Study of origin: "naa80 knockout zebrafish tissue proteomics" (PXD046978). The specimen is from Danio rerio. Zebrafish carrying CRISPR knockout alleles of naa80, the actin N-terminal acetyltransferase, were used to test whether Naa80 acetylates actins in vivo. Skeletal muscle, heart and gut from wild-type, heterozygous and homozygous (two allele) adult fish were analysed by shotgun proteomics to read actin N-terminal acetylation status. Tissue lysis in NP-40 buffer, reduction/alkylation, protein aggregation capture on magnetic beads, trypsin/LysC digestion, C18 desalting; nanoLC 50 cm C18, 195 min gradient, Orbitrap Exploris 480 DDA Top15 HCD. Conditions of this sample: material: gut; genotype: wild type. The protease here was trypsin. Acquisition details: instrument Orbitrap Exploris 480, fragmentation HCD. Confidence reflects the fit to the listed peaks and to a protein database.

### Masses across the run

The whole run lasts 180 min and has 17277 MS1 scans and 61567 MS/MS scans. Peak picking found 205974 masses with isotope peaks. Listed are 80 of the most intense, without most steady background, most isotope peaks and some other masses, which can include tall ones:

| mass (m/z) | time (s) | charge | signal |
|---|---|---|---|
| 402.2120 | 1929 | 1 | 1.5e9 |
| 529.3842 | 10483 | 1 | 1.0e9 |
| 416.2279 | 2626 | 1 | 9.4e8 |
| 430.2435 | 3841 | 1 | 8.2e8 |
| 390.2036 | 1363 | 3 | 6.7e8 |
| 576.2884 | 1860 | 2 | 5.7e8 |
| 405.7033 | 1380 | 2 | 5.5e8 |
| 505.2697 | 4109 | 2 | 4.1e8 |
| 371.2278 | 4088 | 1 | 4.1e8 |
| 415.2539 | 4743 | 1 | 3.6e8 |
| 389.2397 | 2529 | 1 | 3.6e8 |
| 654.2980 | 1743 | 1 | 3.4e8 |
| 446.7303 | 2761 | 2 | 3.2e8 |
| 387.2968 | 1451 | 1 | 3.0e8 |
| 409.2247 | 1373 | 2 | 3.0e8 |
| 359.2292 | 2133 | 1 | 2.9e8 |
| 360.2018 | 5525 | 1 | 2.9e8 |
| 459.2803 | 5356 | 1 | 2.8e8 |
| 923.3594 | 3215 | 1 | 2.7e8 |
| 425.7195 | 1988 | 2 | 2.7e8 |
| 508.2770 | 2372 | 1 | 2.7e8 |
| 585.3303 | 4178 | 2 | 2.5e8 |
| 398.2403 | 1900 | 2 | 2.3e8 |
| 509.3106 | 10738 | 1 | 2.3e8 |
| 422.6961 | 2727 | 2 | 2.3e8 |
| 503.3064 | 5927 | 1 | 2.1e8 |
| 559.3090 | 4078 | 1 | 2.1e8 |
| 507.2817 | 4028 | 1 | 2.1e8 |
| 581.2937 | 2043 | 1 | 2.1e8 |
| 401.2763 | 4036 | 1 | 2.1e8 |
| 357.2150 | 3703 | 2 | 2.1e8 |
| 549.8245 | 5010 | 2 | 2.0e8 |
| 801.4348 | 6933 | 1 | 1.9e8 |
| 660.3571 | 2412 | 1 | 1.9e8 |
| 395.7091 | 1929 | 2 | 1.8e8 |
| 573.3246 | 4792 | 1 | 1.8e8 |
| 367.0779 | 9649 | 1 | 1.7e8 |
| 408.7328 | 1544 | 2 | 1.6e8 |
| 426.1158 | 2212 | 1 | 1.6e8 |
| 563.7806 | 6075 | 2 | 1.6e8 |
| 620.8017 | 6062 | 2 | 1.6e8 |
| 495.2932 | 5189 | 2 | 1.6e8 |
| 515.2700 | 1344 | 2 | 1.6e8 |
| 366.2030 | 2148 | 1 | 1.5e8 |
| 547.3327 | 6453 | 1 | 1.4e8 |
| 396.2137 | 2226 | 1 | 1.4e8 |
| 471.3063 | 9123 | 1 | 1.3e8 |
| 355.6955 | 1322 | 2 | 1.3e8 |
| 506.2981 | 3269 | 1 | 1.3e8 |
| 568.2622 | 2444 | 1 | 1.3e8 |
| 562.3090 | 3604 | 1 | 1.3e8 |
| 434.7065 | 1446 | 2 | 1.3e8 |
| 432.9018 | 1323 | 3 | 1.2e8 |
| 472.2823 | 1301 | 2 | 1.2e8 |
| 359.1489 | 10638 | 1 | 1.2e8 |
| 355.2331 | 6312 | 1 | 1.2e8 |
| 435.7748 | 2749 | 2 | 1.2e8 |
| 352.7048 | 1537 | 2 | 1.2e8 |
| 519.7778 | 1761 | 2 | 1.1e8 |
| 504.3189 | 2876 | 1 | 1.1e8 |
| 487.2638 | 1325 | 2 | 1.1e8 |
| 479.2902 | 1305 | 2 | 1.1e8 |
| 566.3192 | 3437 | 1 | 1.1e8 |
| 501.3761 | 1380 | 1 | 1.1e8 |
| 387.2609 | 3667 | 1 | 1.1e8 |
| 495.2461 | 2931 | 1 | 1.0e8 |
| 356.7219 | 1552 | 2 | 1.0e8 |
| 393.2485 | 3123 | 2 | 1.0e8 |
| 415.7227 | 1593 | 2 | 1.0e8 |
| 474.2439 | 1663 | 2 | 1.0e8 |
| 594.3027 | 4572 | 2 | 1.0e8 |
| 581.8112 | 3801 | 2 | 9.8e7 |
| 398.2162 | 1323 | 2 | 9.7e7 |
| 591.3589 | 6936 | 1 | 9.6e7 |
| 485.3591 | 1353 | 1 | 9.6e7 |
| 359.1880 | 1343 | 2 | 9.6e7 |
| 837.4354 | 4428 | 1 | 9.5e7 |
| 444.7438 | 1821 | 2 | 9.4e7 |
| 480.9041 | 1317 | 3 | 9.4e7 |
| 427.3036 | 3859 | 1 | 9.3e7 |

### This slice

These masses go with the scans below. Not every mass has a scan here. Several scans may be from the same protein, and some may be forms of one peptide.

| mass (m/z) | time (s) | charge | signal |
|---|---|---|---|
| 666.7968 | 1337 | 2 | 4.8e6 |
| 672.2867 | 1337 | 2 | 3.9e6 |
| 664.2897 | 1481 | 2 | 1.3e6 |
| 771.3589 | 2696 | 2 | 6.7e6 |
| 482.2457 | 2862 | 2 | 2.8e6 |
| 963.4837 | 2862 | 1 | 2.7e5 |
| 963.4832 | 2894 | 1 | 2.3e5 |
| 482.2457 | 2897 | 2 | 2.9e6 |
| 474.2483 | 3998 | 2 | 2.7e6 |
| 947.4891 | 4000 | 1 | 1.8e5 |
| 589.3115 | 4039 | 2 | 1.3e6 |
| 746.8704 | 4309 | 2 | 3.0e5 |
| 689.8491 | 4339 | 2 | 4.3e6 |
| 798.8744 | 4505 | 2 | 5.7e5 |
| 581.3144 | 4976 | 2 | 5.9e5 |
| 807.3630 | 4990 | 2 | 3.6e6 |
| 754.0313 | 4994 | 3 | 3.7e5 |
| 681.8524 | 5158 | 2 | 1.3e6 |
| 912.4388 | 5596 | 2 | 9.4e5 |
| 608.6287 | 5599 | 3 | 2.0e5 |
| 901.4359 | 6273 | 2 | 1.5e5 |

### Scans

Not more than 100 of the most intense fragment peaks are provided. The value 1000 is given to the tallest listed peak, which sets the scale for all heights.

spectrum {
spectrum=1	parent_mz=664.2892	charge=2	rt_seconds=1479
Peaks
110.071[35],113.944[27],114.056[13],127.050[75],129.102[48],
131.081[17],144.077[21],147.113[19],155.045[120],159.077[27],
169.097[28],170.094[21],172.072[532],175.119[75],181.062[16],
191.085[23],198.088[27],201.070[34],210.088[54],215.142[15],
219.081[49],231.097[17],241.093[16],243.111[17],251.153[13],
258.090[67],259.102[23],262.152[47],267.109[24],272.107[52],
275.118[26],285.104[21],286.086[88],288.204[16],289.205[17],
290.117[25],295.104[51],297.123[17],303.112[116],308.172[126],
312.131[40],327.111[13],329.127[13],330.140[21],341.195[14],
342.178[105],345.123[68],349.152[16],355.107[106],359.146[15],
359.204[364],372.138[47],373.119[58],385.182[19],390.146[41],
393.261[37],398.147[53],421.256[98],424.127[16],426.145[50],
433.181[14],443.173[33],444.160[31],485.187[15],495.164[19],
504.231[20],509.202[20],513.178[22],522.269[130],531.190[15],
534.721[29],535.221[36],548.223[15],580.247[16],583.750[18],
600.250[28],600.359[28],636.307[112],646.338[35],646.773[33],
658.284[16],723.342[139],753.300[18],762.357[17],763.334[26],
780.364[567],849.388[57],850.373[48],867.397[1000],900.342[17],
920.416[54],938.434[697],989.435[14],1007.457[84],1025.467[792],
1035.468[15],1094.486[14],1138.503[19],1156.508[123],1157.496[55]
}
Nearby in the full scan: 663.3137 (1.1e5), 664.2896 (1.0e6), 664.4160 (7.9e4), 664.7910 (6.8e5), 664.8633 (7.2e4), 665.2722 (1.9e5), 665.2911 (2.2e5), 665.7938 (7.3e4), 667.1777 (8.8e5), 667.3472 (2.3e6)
Plausible peptides: {"GNMSASGSNYPSR": 0.99}
Fragment matches: 131.081 -> internal SA-CO; 144.077 -> a(2)+; 155.045 -> b(2)-NH3+; 159.077 -> internal SA; 172.072 -> b(2)+; 175.119 -> y(1)+; 191.085 -> internal MS-CO; 201.070 -> internal MS-H2O; 219.081 -> internal MS; 241.093 -> internal GSN-H2O; 259.102 -> internal GSN; 262.152 -> y(2)+; 272.107 -> internal MSA-H2O; 275.118 -> a(3)+; 285.104 -> b(3)-H2O+; 286.086 -> b(3)-NH3+; 290.117 -> internal MSA; 303.112 -> b(3)+; 341.195 -> y(3)-H2O+; 342.178 -> y(3)-NH3+; 359.204 -> y(3)+; 372.138 -> b(4)-H2O+; 373.119 -> b(4)-NH3+; 390.146 -> b(4)+; 443.173 -> b(5)-H2O+; 444.160 -> b(5)-NH3+; 504.231 -> y(10)-H2O++; 522.269 -> y(4)+; 531.190 -> b(6)-NH3+; 636.307 -> y(5)+; 723.342 -> y(6)+; 762.357 -> y(7)-H2O+; 763.334 -> y(7)-NH3+; 780.364 -> y(7)+; 849.388 -> y(8)-H2O+; 850.373 -> y(8)-NH3+; 867.397 -> y(8)+; 920.416 -> y(9)-H2O+; 938.434 -> y(9)+; 1007.457 -> y(10)-H2O+; 1025.467 -> y(10)+; 1138.503 -> y(11)-H2O+; 1156.508 -> y(11)+

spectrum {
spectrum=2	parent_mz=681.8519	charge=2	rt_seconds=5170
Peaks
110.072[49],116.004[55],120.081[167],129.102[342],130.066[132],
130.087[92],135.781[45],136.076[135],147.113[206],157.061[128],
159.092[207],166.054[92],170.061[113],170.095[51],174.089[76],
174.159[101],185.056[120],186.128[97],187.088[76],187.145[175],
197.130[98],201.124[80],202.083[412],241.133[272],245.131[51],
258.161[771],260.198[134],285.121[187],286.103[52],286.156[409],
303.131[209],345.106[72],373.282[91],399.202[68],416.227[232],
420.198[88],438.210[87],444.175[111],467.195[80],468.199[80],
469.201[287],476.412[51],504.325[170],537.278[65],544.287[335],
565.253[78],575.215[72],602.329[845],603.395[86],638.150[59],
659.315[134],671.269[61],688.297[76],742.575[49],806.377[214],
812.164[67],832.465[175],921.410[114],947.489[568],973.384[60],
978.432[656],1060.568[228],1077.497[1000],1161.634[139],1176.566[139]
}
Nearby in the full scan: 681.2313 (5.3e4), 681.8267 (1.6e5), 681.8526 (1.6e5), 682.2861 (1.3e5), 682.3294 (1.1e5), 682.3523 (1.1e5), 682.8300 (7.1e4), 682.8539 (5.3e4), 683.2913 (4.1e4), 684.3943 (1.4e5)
Plausible peptides: {"SNTLDNDVMLIK": 0.99}
Fragment matches: 129.102 -> y(1)-H2O+; 130.087 -> y(1)-NH3+; 147.113 -> y(1)+; 174.089 -> a(2)+; 185.056 -> b(2)-NH3+; 202.083 -> b(2)+; 260.198 -> y(2)+; 285.121 -> b(3)-H2O+; 286.103 -> b(3)-NH3+; 303.131 -> b(3)+; 345.106 -> internal DND; 373.282 -> y(3)+; 444.175 -> internal DNDV; 504.325 -> y(4)+; 603.395 -> y(5)+; 832.465 -> y(7)+; 947.489 -> y(8)+; 1060.568 -> y(9)+; 1161.634 -> y(10)+

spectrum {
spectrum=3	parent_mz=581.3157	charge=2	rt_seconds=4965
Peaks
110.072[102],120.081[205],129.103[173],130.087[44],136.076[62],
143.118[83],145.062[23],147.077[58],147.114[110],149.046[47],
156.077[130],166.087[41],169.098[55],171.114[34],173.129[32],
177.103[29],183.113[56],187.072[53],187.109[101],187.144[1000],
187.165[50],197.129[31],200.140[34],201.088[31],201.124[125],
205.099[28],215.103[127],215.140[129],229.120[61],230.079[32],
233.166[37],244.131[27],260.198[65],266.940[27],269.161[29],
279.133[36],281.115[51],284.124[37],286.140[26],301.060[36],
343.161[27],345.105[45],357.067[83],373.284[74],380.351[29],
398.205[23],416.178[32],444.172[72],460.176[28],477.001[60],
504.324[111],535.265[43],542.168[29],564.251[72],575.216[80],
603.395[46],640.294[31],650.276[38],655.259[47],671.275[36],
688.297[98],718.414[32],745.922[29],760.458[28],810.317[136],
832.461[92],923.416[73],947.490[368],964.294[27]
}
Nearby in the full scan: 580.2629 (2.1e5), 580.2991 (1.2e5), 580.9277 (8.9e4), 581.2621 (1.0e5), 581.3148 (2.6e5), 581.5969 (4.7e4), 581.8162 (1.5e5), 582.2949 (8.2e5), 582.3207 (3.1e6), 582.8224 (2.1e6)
Compared with scan 2, the neutral mass is about 201.07 Da lighter. The peaks in common include scan 2's y(1)+, y(2)+, y(3)+, y(4)+, y(5)+, y(7)+ and y(8)+.
Plausible peptides: {"TLDNDVMLIK": 0.99}
Fragment matches: 129.103 -> y(1)-H2O+; 130.087 -> y(1)-NH3+; 147.114 -> y(1)+; 187.144 -> a(2)+; 197.129 -> b(2)-H2O+; 215.140 -> b(2)+; 260.198 -> y(2)+; 343.161 -> internal LDN; 345.105 -> internal DND; 373.284 -> y(3)+; 444.172 -> internal DNDV; 504.324 -> y(4)+; 603.395 -> y(5)+; 640.294 -> b(6)-H2O+; 718.414 -> y(6)+; 832.461 -> y(7)+; 947.490 -> y(8)+

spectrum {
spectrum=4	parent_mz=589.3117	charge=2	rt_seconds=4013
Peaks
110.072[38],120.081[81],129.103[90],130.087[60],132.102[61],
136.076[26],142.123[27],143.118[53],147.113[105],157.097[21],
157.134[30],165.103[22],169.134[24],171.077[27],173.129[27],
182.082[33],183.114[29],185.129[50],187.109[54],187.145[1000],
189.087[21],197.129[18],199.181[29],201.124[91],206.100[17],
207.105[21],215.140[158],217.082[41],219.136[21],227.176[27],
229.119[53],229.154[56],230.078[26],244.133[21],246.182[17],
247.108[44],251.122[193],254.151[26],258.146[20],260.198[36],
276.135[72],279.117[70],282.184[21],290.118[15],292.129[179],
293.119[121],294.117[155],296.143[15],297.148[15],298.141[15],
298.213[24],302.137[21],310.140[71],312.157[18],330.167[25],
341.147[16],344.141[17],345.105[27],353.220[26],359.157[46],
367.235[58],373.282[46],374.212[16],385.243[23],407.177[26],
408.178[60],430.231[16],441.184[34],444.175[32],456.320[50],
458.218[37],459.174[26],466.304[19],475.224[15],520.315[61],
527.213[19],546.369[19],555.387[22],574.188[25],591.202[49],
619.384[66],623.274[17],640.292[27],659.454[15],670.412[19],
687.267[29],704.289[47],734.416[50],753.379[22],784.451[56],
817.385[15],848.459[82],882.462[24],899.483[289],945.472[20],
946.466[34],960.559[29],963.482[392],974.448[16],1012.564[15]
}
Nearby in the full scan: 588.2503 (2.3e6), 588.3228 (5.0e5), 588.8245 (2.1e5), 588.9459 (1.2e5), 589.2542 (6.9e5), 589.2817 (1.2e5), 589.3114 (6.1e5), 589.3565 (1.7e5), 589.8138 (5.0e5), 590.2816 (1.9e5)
Relative to scan 3, the neutral mass is about 15.99 Da heavier. The peaks in common include that scan's b(2)+, y(1)+, y(2)+ and y(3)+. Moved by the same mass: scan 3's y(4)+ to 520.315, y(5)+ to 619.384, y(6)+ to 734.416, y(7)+ to 848.459, y(8)+ to 963.482.
Plausible peptides: {"TLDNDVM[Oxidation]LIK": 0.99}
Fragment matches: 129.103 -> y(1)-H2O+; 130.087 -> y(1)-NH3+; 147.113 -> y(1)+; 187.145 -> a(2)+; 197.129 -> b(2)-H2O+; 215.140 -> b(2)+; 260.198 -> y(2)+; 312.157 -> b(3)-H2O+; 330.167 -> b(3)+; 345.105 -> internal DND; 373.282 -> y(3)+; 374.212 -> internal M[Oxidation]LI; 444.175 -> internal DNDV; 456.320 -> y(4)-CH4SO+; 475.224 -> internal DVM[Oxidation]L; 520.315 -> y(4)+; 555.387 -> y(5)-CH4SO+; 619.384 -> y(5)+; 640.292 -> b(6)-H2O+; 670.412 -> y(6)-CH4SO+; 734.416 -> y(6)+; 848.459 -> y(7)+; 899.483 -> y(8)-CH4SO+; 945.472 -> y(8)-H2O+; 946.466 -> y(8)-NH3+; 963.482 -> y(8)+; 1012.564 -> y(9)-CH4SO+

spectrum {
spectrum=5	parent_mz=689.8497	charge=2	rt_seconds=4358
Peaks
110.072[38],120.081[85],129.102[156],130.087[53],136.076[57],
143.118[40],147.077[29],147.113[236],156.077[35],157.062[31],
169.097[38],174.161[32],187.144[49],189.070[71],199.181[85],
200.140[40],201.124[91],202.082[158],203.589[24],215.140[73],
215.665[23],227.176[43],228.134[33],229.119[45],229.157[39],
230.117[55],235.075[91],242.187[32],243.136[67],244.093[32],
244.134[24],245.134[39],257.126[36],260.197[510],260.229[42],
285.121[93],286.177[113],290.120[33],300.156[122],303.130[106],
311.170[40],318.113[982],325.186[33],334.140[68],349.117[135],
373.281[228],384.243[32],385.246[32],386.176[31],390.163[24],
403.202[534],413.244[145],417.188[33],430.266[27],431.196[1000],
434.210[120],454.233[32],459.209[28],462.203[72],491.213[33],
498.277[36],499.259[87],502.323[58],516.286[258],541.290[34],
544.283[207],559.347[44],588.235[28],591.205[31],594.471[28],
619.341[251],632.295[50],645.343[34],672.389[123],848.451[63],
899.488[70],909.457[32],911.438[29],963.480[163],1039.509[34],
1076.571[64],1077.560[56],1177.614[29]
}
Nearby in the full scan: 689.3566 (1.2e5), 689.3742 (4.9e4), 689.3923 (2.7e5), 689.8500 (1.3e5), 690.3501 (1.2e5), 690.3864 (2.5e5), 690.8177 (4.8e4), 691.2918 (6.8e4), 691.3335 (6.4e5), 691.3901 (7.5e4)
Relative to scan 2, the neutral mass is about 16.00 Da heavier. Shared peaks include scan 2's b(2)+, b(3)+, y(1)+, y(2)+ and y(3)+. Shifted by that mass: that scan's y(7)+ to 848.451, y(8)+ to 963.480, y(9)+ to 1076.571, y(10)+ to 1177.614.
Plausible peptides: {"SNTLDNDVM[Oxidation]LIK": 0.99}
Fragment matches: 129.102 -> y(1)-H2O+; 130.087 -> y(1)-NH3+; 147.113 -> y(1)+; 202.082 -> b(2)+; 242.187 -> y(2)-H2O+; 260.197 -> y(2)+; 285.121 -> b(3)-H2O+; 303.130 -> b(3)+; 373.281 -> y(3)+; 848.451 -> y(7)+; 899.488 -> y(8)-CH4SO+; 963.480 -> y(8)+; 1076.571 -> y(9)+; 1177.614 -> y(10)+

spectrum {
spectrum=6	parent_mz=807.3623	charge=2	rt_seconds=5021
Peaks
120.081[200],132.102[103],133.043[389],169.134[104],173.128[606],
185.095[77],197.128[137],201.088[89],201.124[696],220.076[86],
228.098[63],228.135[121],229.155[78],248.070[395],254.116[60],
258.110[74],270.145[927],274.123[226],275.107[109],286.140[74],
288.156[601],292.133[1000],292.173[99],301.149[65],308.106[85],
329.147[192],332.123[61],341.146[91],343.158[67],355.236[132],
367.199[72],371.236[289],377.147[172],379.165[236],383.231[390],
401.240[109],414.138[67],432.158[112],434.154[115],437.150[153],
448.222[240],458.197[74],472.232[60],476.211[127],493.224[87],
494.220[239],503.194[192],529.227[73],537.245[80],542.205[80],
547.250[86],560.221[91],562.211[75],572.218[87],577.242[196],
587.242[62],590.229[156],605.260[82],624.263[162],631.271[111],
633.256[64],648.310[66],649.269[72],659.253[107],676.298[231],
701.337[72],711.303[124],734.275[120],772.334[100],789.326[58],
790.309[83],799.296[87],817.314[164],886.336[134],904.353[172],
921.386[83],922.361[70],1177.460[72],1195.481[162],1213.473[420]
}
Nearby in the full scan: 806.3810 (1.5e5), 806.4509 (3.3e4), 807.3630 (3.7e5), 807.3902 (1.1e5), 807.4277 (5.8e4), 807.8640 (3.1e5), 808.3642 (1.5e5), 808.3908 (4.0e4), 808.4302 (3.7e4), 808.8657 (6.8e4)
Plausible peptides: {"TVSLPSSC[Carbamidomethyl]ASSGTSC[Carbamidomethyl]L": 0.99}
Fragment matches: 132.102 -> y(1)+; 133.043 -> imm(C(cam)); 173.128 -> a(2)+; 185.095 -> internal PS; 201.124 -> b(2)+; 220.076 -> internal SC[Carbamidomethyl]-CO; 248.070 -> internal SC[Carbamidomethyl]; 270.145 -> b(3)-H2O+; 274.123 -> y(2)-H2O+; 288.156 -> b(3)+; 292.133 -> y(2)+; 379.165 -> y(3)+; 383.231 -> b(4)-H2O+; 401.240 -> b(4)+; 432.158 -> internal PSSC[Carbamidomethyl]; 503.194 -> internal PSSC[Carbamidomethyl]A; 590.229 -> internal PSSC[Carbamidomethyl]AS; 624.263 -> y(6)+; 711.303 -> y(7)+; 1195.481 -> y(12)-H2O+

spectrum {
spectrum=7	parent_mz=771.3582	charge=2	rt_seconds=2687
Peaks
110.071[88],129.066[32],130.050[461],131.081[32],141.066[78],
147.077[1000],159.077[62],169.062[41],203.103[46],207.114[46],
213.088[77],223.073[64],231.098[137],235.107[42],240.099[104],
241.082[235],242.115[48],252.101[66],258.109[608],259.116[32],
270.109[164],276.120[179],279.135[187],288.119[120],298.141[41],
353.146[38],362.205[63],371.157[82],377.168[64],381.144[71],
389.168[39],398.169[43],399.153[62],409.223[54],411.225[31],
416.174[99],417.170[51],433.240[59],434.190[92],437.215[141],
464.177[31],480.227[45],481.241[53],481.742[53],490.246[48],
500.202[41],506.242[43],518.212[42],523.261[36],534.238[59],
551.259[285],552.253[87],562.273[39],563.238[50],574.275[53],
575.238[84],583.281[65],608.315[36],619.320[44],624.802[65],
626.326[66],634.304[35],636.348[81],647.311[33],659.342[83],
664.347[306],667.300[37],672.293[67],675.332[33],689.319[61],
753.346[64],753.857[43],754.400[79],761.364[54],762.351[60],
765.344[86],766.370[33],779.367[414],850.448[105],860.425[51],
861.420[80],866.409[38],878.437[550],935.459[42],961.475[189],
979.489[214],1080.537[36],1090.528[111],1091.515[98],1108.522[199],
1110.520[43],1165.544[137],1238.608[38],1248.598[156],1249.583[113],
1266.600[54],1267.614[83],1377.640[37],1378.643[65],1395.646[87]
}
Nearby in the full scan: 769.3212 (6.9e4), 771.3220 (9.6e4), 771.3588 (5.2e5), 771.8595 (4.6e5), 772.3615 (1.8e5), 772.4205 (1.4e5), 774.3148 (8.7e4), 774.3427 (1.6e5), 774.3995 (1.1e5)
Plausible peptides: {"LGEHNIDVTEGTEQ": 0.99}
Fragment matches: 110.071 -> imm(H); 129.066 -> y(1)-H2O+; 130.050 -> y(1)-NH3+; 131.081 -> internal GT-CO; 141.066 -> internal GT-H2O; 147.077 -> y(1)+; 159.077 -> internal GT; 203.103 -> internal TE-CO; 213.088 -> internal TE-H2O; 231.098 -> internal TE; 258.109 -> y(2)-H2O+; 270.109 -> internal TEG-H2O; 276.120 -> y(2)+; 288.119 -> internal TEG; 377.168 -> y(3)+; 389.168 -> internal TEGT; 409.223 -> a(4)+; 416.174 -> y(4)-H2O+; 417.170 -> y(4)-NH3+; 434.190 -> y(4)+; 437.215 -> b(4)+; 481.241 -> b(9)-H2O++; 481.742 -> b(9)-H2O++ iso1; 490.246 -> b(9)++; 523.261 -> a(5)+; 534.238 -> b(5)-NH3+; 551.259 -> b(5)+; 563.238 -> y(5)+; 574.275 -> b(11)-H2O++; 583.281 -> b(11)++; 624.802 -> b(12)-H2O++; 636.348 -> a(6)+; 647.311 -> b(6)-NH3+; 664.347 -> b(6)+; 689.319 -> b(13)-H2O++; 761.364 -> b(7)-H2O+; 762.351 -> parent-H2O++; 779.367 -> b(7)+; 850.448 -> a(8)+; 860.425 -> b(8)-H2O+; 861.420 -> b(8)-NH3+; 878.437 -> b(8)+; 961.475 -> b(9)-H2O+; 979.489 -> b(9)+; 1080.537 -> a(10)+; 1090.528 -> b(10)-H2O+; 1091.515 -> b(10)-NH3+; 1108.522 -> b(10)+; 1165.544 -> b(11)+; 1238.608 -> a(12)+; 1248.598 -> b(12)-H2O+; 1249.583 -> b(12)-NH3+; 1266.600 -> b(12)+; 1267.614 -> b(12)+ iso1; 1377.640 -> b(13)-H2O+; 1395.646 -> b(13)+

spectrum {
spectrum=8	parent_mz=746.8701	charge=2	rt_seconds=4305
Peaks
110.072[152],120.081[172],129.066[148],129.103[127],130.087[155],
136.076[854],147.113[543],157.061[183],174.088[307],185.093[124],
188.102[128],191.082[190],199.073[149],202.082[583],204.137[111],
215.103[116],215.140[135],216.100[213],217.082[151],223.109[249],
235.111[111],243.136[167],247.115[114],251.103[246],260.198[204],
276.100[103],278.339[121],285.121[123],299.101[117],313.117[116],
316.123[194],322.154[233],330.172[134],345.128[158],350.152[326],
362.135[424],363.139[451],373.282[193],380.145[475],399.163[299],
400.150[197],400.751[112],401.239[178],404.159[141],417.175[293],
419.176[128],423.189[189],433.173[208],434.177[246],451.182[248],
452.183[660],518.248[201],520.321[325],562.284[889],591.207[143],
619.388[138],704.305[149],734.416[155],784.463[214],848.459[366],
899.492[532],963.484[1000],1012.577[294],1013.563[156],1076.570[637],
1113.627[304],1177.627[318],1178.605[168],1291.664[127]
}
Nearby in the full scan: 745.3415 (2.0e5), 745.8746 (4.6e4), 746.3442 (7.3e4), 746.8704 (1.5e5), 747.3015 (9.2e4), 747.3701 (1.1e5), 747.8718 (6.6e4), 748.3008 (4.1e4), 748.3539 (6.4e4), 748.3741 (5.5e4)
Against scan 5, the neutral mass is about 114.04 Da heavier. Shared peaks include scan 5's y(1)+, y(2)+, y(3)+, y(7)+, y(8)+, y(9)+ and y(10)+. Moved by the same mass: that scan's b(2)+ to 316.123 (b(3)+ here), b(3)+ to 417.175 (b(4)+ here).
Plausible peptides: {"NSNTLDNDVM[Oxidation]LIK": 0.99}
Fragment matches: 129.103 -> y(1)-H2O+; 130.087 -> y(1)-NH3+; 147.113 -> y(1)+; 174.088 -> a(2)+; 202.082 -> b(2)+; 260.198 -> y(2)+; 299.101 -> b(3)-NH3+; 316.123 -> b(3)+; 373.282 -> y(3)+; 399.163 -> b(4)-H2O+; 400.150 -> b(4)-NH3+; 417.175 -> b(4)+; 520.321 -> y(4)+; 619.388 -> y(5)+; 734.416 -> y(6)+; 784.463 -> y(7)-CH4SO+; 848.459 -> y(7)+; 899.492 -> y(8)-CH4SO+; 963.484 -> y(8)+; 1012.577 -> y(9)-CH4SO+; 1076.570 -> y(9)+; 1113.627 -> y(10)-CH4SO+; 1177.627 -> y(10)+; 1291.664 -> y(11)+

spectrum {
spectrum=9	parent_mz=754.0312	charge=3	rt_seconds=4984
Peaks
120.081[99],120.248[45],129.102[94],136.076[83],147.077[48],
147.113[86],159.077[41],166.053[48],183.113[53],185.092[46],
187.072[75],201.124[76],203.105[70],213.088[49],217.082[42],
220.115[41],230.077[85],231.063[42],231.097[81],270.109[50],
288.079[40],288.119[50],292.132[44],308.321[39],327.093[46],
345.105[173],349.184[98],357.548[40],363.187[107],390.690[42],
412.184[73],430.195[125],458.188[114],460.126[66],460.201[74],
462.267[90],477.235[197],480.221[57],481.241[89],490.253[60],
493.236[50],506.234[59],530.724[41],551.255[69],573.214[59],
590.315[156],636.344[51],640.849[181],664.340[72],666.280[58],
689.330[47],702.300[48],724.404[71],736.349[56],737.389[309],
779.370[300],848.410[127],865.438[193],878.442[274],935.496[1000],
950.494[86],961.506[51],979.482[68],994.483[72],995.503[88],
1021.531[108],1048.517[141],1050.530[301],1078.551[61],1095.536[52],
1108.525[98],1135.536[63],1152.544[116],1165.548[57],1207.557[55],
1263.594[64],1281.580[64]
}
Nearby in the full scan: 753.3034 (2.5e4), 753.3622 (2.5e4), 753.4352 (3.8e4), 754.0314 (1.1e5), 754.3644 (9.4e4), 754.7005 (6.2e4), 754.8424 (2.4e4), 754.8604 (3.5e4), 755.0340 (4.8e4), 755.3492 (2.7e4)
Against scan 7, this peptide measures about 718.37 Da heavier. Recurring here: scan 7's b(5)+, b(6)+, b(7)+, b(8)+, b(9)+, b(9)++, b(10)+ and b(11)+. Moved by the same mass: that scan's y(1)+ to 865.438 (y(7)+ here), y(2)+ to 994.483 (y(8)+ here), y(3)+ to 1095.536 (y(9)+ here), y(4)+ to 1152.544 (y(10)+ here), y(5)+ to 1281.580 (y(11)+ here).
Plausible peptides: {"LGEHNIDVTEGTEQFINSEK": 0.99}
Fragment matches: 120.081 -> imm(F); 129.102 -> y(1)-H2O+; 147.113 -> y(1)+; 270.109 -> internal TEG-H2O; 288.119 -> internal TEG; 363.187 -> y(3)+; 460.201 -> y(4)-NH3+; 477.235 -> y(4)+; 480.221 -> internal HNID; 481.241 -> b(9)-H2O++; 490.253 -> b(9)++; 551.255 -> b(5)+; 590.315 -> y(5)+; 636.344 -> a(6)+; 664.340 -> b(6)+; 689.330 -> b(13)-H2O++; 737.389 -> y(6)+; 779.370 -> b(7)+; 848.410 -> y(7)-NH3+; 865.438 -> y(7)+; 878.442 -> b(8)+; 979.482 -> b(9)+; 994.483 -> y(8)+; 1095.536 -> y(9)+; 1108.525 -> b(10)+; 1135.536 -> y(10)-NH3+; 1152.544 -> y(10)+; 1165.548 -> b(11)+; 1263.594 -> y(11)-H2O+; 1281.580 -> y(11)+

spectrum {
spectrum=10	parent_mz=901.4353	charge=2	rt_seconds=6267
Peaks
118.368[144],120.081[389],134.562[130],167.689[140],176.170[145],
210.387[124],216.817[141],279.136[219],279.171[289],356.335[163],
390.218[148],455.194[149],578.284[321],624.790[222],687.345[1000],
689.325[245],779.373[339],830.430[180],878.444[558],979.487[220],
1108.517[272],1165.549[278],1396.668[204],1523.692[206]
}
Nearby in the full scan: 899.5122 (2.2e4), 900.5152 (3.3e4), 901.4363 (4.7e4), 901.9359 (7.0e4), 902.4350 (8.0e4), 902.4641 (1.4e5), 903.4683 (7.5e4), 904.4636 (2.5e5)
Against scan 7, the neutral mass is about 260.15 Da heavier. The peaks in common include scan 7's b(7)+, b(8)+, b(9)+, b(10)+ and b(11)+.
Plausible peptides: {"LGEHNIDVTEGTEQFI": 0.90}
Fragment matches: 120.081 -> imm(F); 279.171 -> y(2)+; 624.790 -> b(12)-H2O++; 689.325 -> b(13)-H2O++; 779.373 -> b(7)+; 878.444 -> b(8)+; 979.487 -> b(9)+; 1108.517 -> b(10)+; 1165.549 -> b(11)+; 1523.692 -> b(14)+

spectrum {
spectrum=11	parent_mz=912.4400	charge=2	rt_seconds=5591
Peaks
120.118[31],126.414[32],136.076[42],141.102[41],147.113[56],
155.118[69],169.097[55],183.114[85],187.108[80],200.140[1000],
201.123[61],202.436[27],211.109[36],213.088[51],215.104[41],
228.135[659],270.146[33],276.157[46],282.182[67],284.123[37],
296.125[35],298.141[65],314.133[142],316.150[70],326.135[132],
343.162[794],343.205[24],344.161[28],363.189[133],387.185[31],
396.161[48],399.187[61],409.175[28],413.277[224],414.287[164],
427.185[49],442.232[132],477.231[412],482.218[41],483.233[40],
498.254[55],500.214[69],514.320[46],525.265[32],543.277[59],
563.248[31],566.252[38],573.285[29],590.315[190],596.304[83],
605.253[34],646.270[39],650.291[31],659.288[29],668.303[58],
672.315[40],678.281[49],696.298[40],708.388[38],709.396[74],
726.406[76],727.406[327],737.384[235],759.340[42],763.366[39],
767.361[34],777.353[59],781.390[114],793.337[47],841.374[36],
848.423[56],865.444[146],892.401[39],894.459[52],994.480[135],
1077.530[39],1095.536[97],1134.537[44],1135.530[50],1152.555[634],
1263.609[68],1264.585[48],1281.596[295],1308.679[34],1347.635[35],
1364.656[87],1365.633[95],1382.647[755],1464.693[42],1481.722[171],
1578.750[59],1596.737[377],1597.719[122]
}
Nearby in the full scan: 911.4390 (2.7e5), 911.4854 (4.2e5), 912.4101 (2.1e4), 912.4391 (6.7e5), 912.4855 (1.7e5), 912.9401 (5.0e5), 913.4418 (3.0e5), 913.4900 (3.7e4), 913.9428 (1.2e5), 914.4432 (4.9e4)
Relative to scan 9, this peptide measures about 436.21 Da lighter. Recurring here: scan 9's y(4)+, y(5)+, y(6)+, y(7)+, y(8)+, y(9)+, y(10)+ and y(11)+. Shifted by that mass: that scan's b(6)+ to 228.135 (b(2)+ here), b(7)+ to 343.162 (b(3)+ here), b(8)+ to 442.232 (b(4)+ here), b(9)+ to 543.277 (b(5)+ here), b(10)+ to 672.315 (b(6)+ here).
Plausible peptides: {"NIDVTEGTEQFINSEK": 0.99}
Fragment matches: 147.113 -> y(1)+; 183.114 -> internal VT-H2O; 187.108 -> internal DV-CO; 200.140 -> a(2)+; 201.123 -> internal VT; 211.109 -> b(2)-NH3+; 215.104 -> internal DV; 228.135 -> b(2)+; 276.157 -> y(2)+; 298.141 -> internal DVT-H2O; 316.150 -> internal DVT; 326.135 -> b(3)-NH3+; 343.162 -> b(3)+; 363.189 -> y(3)+; 442.232 -> b(4)+; 477.231 -> y(4)+; 525.265 -> b(5)-H2O+; 543.277 -> b(5)+; 573.285 -> y(5)-NH3+; 590.315 -> y(5)+; 672.315 -> b(6)+; 737.384 -> y(6)+; 848.423 -> y(7)-NH3+; 865.444 -> y(7)+; 994.480 -> y(8)+; 1077.530 -> y(9)-H2O+; 1095.536 -> y(9)+; 1134.537 -> y(10)-H2O+; 1135.530 -> y(10)-NH3+; 1152.555 -> y(10)+; 1264.585 -> y(11)-NH3+; 1281.596 -> y(11)+; 1347.635 -> b(12)+; 1365.633 -> y(12)-NH3+; 1382.647 -> y(12)+; 1464.693 -> y(13)-NH3+; 1481.722 -> y(13)+; 1596.737 -> y(14)+

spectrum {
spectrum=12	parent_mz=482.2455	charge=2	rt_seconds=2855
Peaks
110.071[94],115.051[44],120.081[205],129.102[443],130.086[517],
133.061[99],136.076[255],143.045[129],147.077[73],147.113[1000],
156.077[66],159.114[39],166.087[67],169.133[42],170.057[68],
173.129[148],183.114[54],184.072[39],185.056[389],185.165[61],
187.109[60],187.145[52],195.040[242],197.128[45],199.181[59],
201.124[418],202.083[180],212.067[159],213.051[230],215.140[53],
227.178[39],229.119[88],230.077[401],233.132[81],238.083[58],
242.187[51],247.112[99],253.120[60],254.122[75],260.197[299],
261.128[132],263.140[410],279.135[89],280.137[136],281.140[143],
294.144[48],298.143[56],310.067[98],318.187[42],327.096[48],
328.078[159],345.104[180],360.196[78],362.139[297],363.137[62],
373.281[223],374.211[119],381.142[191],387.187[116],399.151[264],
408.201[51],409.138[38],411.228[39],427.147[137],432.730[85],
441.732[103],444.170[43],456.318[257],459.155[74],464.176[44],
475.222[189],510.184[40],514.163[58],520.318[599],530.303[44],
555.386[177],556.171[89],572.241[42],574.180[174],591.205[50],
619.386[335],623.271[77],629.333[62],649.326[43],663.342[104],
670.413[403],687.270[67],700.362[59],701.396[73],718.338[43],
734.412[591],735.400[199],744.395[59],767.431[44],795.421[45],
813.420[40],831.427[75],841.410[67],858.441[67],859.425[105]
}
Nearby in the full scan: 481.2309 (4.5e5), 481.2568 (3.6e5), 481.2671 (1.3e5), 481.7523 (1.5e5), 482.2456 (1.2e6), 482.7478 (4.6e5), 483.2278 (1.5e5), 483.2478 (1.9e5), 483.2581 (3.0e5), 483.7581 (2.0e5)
Against scan 4, the neutral mass is about 214.13 Da lighter. Recurring here: that scan's y(1)+, y(2)+, y(3)+, y(4)+, y(5)+ and y(6)+.
Plausible peptides: {"DNDVM[Oxidation]LIK": 0.99}
Fragment matches: 129.102 -> y(1)-H2O+; 130.086 -> y(1)-NH3+; 147.113 -> y(1)+; 202.083 -> a(2)+; 212.067 -> b(2)-H2O+; 213.051 -> b(2)-NH3+; 230.077 -> b(2)+; 242.187 -> y(2)-H2O+; 260.197 -> y(2)+; 327.096 -> b(3)-H2O+; 328.078 -> b(3)-NH3+; 345.104 -> b(3)+; 360.196 -> internal VM[Oxidation]L; 362.139 -> internal DVM[Oxidation]; 373.281 -> y(3)+; 374.211 -> internal M[Oxidation]LI; 427.147 -> b(4)-NH3+; 444.170 -> b(4)+; 456.318 -> y(4)-CH4SO+; 475.222 -> internal DVM[Oxidation]L; 520.318 -> y(4)+; 555.386 -> y(5)-CH4SO+; 574.180 -> b(5)-NH3+; 591.205 -> b(5)+; 619.386 -> y(5)+; 670.413 -> y(6)-CH4SO+; 687.270 -> b(6)-NH3+; 734.412 -> y(6)+; 831.427 -> y(7)-NH3+

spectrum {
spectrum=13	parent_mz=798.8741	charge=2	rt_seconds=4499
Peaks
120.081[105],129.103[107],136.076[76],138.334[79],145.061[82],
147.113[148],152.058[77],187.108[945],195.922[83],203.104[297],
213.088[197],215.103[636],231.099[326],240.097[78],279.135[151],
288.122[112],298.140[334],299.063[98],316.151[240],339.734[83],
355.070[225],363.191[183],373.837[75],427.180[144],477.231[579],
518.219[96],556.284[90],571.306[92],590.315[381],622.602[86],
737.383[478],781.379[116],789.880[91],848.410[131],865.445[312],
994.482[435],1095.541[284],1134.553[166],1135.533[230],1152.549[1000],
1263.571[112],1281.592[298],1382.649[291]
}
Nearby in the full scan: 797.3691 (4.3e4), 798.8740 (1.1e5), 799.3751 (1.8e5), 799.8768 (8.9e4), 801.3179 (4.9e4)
Against scan 11, this peptide measures about 227.13 Da lighter. Shared peaks include scan 11's y(5)+, y(6)+, y(7)+, y(8)+, y(9)+, y(10)+, y(11)+ and y(12)+. Moved by the same mass: that scan's b(4)+ to 215.103 (b(2)+ here), b(5)+ to 316.151 (b(3)+ here).
Plausible peptides: {"DVTEGTEQFINSEK": 0.99}
Fragment matches: 120.081 -> imm(F); 129.103 -> y(1)-H2O+; 147.113 -> y(1)+; 187.108 -> a(2)+; 203.104 -> internal TE-CO; 213.088 -> internal TE-H2O; 215.103 -> b(2)+; 231.099 -> internal TE; 288.122 -> internal TEG; 298.140 -> b(3)-H2O+; 316.151 -> b(3)+; 363.191 -> y(3)+; 427.180 -> b(4)-H2O+; 477.231 -> y(4)+; 590.315 -> y(5)+; 737.383 -> y(6)+; 789.880 -> parent-H2O++; 848.410 -> y(7)-NH3+; 865.445 -> y(7)+; 994.482 -> y(8)+; 1095.541 -> y(9)+; 1134.553 -> y(10)-H2O+; 1135.533 -> y(10)-NH3+; 1152.549 -> y(10)+; 1263.571 -> y(11)-H2O+; 1281.592 -> y(11)+; 1382.649 -> y(12)+

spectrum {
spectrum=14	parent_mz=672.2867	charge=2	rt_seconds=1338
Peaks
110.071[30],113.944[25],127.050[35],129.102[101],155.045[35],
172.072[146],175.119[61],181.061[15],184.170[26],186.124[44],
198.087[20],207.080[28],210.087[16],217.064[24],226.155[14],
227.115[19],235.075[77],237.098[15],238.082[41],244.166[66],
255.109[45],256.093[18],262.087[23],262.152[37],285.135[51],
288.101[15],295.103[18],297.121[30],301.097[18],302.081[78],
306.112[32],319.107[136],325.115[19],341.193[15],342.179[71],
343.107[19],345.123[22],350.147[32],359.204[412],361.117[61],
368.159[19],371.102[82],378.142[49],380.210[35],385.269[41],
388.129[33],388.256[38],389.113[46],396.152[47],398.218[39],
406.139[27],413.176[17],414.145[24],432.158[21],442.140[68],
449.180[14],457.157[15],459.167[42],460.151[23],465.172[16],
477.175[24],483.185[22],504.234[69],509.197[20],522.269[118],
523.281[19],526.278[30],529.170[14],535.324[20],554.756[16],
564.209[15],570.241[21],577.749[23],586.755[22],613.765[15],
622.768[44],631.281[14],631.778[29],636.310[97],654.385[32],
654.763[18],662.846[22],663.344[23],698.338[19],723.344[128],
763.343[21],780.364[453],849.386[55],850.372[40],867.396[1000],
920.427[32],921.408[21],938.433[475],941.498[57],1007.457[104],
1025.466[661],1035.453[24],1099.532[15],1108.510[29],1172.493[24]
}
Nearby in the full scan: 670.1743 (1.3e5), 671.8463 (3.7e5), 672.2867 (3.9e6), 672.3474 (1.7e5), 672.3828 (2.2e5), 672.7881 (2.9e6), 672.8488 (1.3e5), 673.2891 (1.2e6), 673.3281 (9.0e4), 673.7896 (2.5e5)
Relative to scan 1, this peptide measures about 15.99 Da heavier. The peaks in common include scan 1's y(3)+, y(4)+, y(5)+, y(6)+, y(7)+, y(8)+, y(9)+ and y(10)+. Moved by the same mass: scan 1's b(3)+ to 319.107, b(4)+ to 406.139, y(11)+ to 1172.493.
Plausible peptides: {"GNM[Oxidation]SASGSNYPSR": 0.99}
Fragment matches: 155.045 -> b(2)-NH3+; 172.072 -> b(2)+; 175.119 -> y(1)+; 207.080 -> internal M[Oxidation]S-CO; 217.064 -> internal M[Oxidation]S-H2O; 235.075 -> internal M[Oxidation]S; 255.109 -> b(3)-CH4SO+; 262.087 -> internal NM[Oxidation]; 262.152 -> y(2)+; 288.101 -> internal M[Oxidation]SA-H2O; 301.097 -> b(3)-H2O+; 302.081 -> b(3)-NH3+; 306.112 -> internal M[Oxidation]SA; 319.107 -> b(3)+; 341.193 -> y(3)-H2O+; 342.179 -> y(3)-NH3+; 359.204 -> y(3)+; 378.142 -> a(4)+; 388.129 -> b(4)-H2O+; 389.113 -> b(4)-NH3+; 406.139 -> b(4)+; 413.176 -> b(5)-CH4SO+; 449.180 -> a(5)+; 459.167 -> b(5)-H2O+; 460.151 -> b(5)-NH3+; 477.175 -> b(5)+; 504.234 -> y(10)-H2O++; 522.269 -> y(4)+; 554.756 -> y(11)-CH4SO++; 564.209 -> b(6)+; 577.749 -> y(11)-H2O++; 586.755 -> y(11)++; 636.310 -> y(5)+; 723.344 -> y(6)+; 763.343 -> y(7)-NH3+; 780.364 -> y(7)+; 849.386 -> y(8)-H2O+; 850.372 -> y(8)-NH3+; 867.396 -> y(8)+; 920.427 -> y(9)-H2O+; 921.408 -> y(9)-NH3+; 938.433 -> y(9)+; 1007.457 -> y(10)-H2O+; 1025.466 -> y(10)+; 1108.510 -> y(11)-CH4SO+; 1172.493 -> y(11)+

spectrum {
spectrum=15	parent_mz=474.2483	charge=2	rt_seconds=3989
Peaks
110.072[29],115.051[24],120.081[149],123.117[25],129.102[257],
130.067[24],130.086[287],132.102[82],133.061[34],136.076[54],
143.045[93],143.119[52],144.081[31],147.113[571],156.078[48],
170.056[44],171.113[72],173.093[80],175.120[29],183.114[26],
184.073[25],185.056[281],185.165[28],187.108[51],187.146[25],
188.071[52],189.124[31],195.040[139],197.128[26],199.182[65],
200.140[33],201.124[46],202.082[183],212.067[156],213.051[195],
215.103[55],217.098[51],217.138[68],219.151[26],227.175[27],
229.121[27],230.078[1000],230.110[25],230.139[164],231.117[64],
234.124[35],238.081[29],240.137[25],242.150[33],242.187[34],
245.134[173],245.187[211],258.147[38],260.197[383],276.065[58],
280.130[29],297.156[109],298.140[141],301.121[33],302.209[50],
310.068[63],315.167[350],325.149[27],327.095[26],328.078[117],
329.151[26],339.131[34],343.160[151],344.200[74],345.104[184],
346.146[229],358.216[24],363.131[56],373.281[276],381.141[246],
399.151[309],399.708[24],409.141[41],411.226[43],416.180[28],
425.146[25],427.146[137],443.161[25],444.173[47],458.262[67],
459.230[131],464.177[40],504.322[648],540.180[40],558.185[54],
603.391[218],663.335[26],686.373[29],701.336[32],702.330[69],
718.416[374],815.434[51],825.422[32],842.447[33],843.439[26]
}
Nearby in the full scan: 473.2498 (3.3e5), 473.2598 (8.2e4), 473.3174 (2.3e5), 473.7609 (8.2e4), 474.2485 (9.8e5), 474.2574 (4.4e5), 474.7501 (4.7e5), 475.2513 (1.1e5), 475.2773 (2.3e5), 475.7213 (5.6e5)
Against scan 12, the neutral mass is about 15.99 Da lighter. Recurring here: that scan's b(2)+, b(3)+, b(4)+, y(1)+, y(2)+ and y(3)+. Moved by the same mass: scan 12's y(4)+ to 504.322, y(5)+ to 603.391, y(6)+ to 718.416.
Plausible peptides: {"DNDVMLIK": 0.99}
Fragment matches: 129.102 -> y(1)-H2O+; 130.086 -> y(1)-NH3+; 147.113 -> y(1)+; 187.108 -> internal DV-CO; 199.182 -> internal LI-CO; 202.082 -> a(2)+; 212.067 -> b(2)-H2O+; 213.051 -> b(2)-NH3+; 215.103 -> internal DV; 217.138 -> internal ML-CO; 227.175 -> internal LI; 230.078 -> b(2)+; 231.117 -> internal VM; 242.187 -> y(2)-H2O+; 245.134 -> internal ML; 260.197 -> y(2)+; 327.095 -> b(3)-H2O+; 328.078 -> b(3)-NH3+; 344.200 -> internal VML; 345.104 -> b(3)+; 346.146 -> internal DVM; 358.216 -> internal MLI; 373.281 -> y(3)+; 416.180 -> a(4)+; 427.146 -> b(4)-NH3+; 444.173 -> b(4)+; 459.230 -> internal DVML; 504.322 -> y(4)+; 558.185 -> b(5)-NH3+; 603.391 -> y(5)+; 718.416 -> y(6)+; 815.434 -> y(7)-NH3+

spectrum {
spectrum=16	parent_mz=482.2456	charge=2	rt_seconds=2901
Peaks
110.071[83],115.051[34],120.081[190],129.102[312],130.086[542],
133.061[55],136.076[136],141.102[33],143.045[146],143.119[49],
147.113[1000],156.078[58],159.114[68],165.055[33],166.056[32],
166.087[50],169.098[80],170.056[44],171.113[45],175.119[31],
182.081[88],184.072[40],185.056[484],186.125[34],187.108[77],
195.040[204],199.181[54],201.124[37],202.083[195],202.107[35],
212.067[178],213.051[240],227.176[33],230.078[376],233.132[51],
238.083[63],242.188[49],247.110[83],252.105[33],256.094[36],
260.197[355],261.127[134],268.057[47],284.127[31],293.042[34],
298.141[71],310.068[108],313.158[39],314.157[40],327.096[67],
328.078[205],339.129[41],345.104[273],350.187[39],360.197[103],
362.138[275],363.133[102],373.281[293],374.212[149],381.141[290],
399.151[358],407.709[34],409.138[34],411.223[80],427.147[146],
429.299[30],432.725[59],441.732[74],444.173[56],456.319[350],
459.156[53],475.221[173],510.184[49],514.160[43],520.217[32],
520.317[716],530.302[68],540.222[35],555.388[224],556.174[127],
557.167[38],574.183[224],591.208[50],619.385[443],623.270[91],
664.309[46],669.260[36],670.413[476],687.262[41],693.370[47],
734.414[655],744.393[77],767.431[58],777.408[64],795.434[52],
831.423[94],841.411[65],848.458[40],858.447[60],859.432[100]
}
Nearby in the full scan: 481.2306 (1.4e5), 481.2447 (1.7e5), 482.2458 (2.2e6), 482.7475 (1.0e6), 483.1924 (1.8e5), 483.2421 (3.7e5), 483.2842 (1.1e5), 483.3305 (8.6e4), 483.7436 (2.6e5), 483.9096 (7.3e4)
The same precursor as scan 12. The peaks in common include that scan's b(4)+, b(5)+, y(1)+, y(2)+, y(3)+, y(4)+, y(5)+ and y(6)+.
Plausible peptides: {"DNDVM[Oxidation]LIK": 0.99}
Fragment matches: 129.102 -> y(1)-H2O+; 130.086 -> y(1)-NH3+; 147.113 -> y(1)+; 199.181 -> internal LI-CO; 202.083 -> a(2)+; 212.067 -> b(2)-H2O+; 213.051 -> b(2)-NH3+; 227.176 -> internal LI; 230.078 -> b(2)+; 233.132 -> internal M[Oxidation]L-CO; 242.188 -> y(2)-H2O+; 247.110 -> internal VM[Oxidation]; 260.197 -> y(2)+; 261.127 -> internal M[Oxidation]L; 327.096 -> b(3)-H2O+; 328.078 -> b(3)-NH3+; 345.104 -> b(3)+; 360.197 -> internal VM[Oxidation]L; 362.138 -> internal DVM[Oxidation]; 373.281 -> y(3)+; 374.212 -> internal M[Oxidation]LI; 427.147 -> b(4)-NH3+; 444.173 -> b(4)+; 456.319 -> y(4)-CH4SO+; 475.221 -> internal DVM[Oxidation]L; 520.317 -> y(4)+; 555.388 -> y(5)-CH4SO+; 574.183 -> b(5)-NH3+; 591.208 -> b(5)+; 619.385 -> y(5)+; 670.413 -> y(6)-CH4SO+; 687.262 -> b(6)-NH3+; 734.414 -> y(6)+; 831.423 -> y(7)-NH3+; 848.458 -> y(7)+

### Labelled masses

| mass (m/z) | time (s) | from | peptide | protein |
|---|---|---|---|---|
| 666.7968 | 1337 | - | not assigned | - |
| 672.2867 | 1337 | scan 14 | GNM[Oxidation]SASGSNYPSR | prss1 |
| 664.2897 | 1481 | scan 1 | GNMSASGSNYPSR | prss1 |
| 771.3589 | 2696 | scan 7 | LGEHNIDVTEGTEQ | prss1 |
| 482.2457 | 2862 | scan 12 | DNDVM[Oxidation]LIK | prss1 |
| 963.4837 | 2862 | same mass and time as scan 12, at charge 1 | DNDVM[Oxidation]LIK | prss1 |
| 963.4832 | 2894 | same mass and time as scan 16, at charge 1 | DNDVM[Oxidation]LIK | prss1 |
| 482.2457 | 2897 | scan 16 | DNDVM[Oxidation]LIK | prss1 |
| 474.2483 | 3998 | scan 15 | DNDVMLIK | prss1 |
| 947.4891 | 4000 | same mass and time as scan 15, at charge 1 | DNDVMLIK | prss1 |
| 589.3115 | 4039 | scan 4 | TLDNDVM[Oxidation]LIK | prss1 |
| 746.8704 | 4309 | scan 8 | NSNTLDNDVM[Oxidation]LIK | prss1 |
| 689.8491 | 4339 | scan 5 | SNTLDNDVM[Oxidation]LIK | prss1 |
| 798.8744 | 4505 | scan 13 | DVTEGTEQFINSEK | prss1 |
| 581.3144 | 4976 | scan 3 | TLDNDVMLIK | prss1 |
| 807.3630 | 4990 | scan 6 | TVSLPSSC[Carbamidomethyl]ASSGTSC[Carbamidomethyl]L | prss1 |
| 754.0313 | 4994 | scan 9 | LGEHNIDVTEGTEQFINSEK | prss1 |
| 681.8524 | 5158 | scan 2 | SNTLDNDVMLIK | prss1 |
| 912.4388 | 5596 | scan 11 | NIDVTEGTEQFINSEK | prss1 |
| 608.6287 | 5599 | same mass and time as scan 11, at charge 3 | NIDVTEGTEQFINSEK | prss1 |
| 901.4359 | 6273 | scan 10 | LGEHNIDVTEGTEQFI | prss1 |

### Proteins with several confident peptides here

- Scans 1, 2, 3, 4, 5, 6, 7, 8, 9, 10, 11, 12, 13, 14, 15 and 16: 11 peptides of trypsin (prss1, Q561Z7). These scans cover residues 74-93, 101-113, 126-141 and 146-158 of its 247 residues.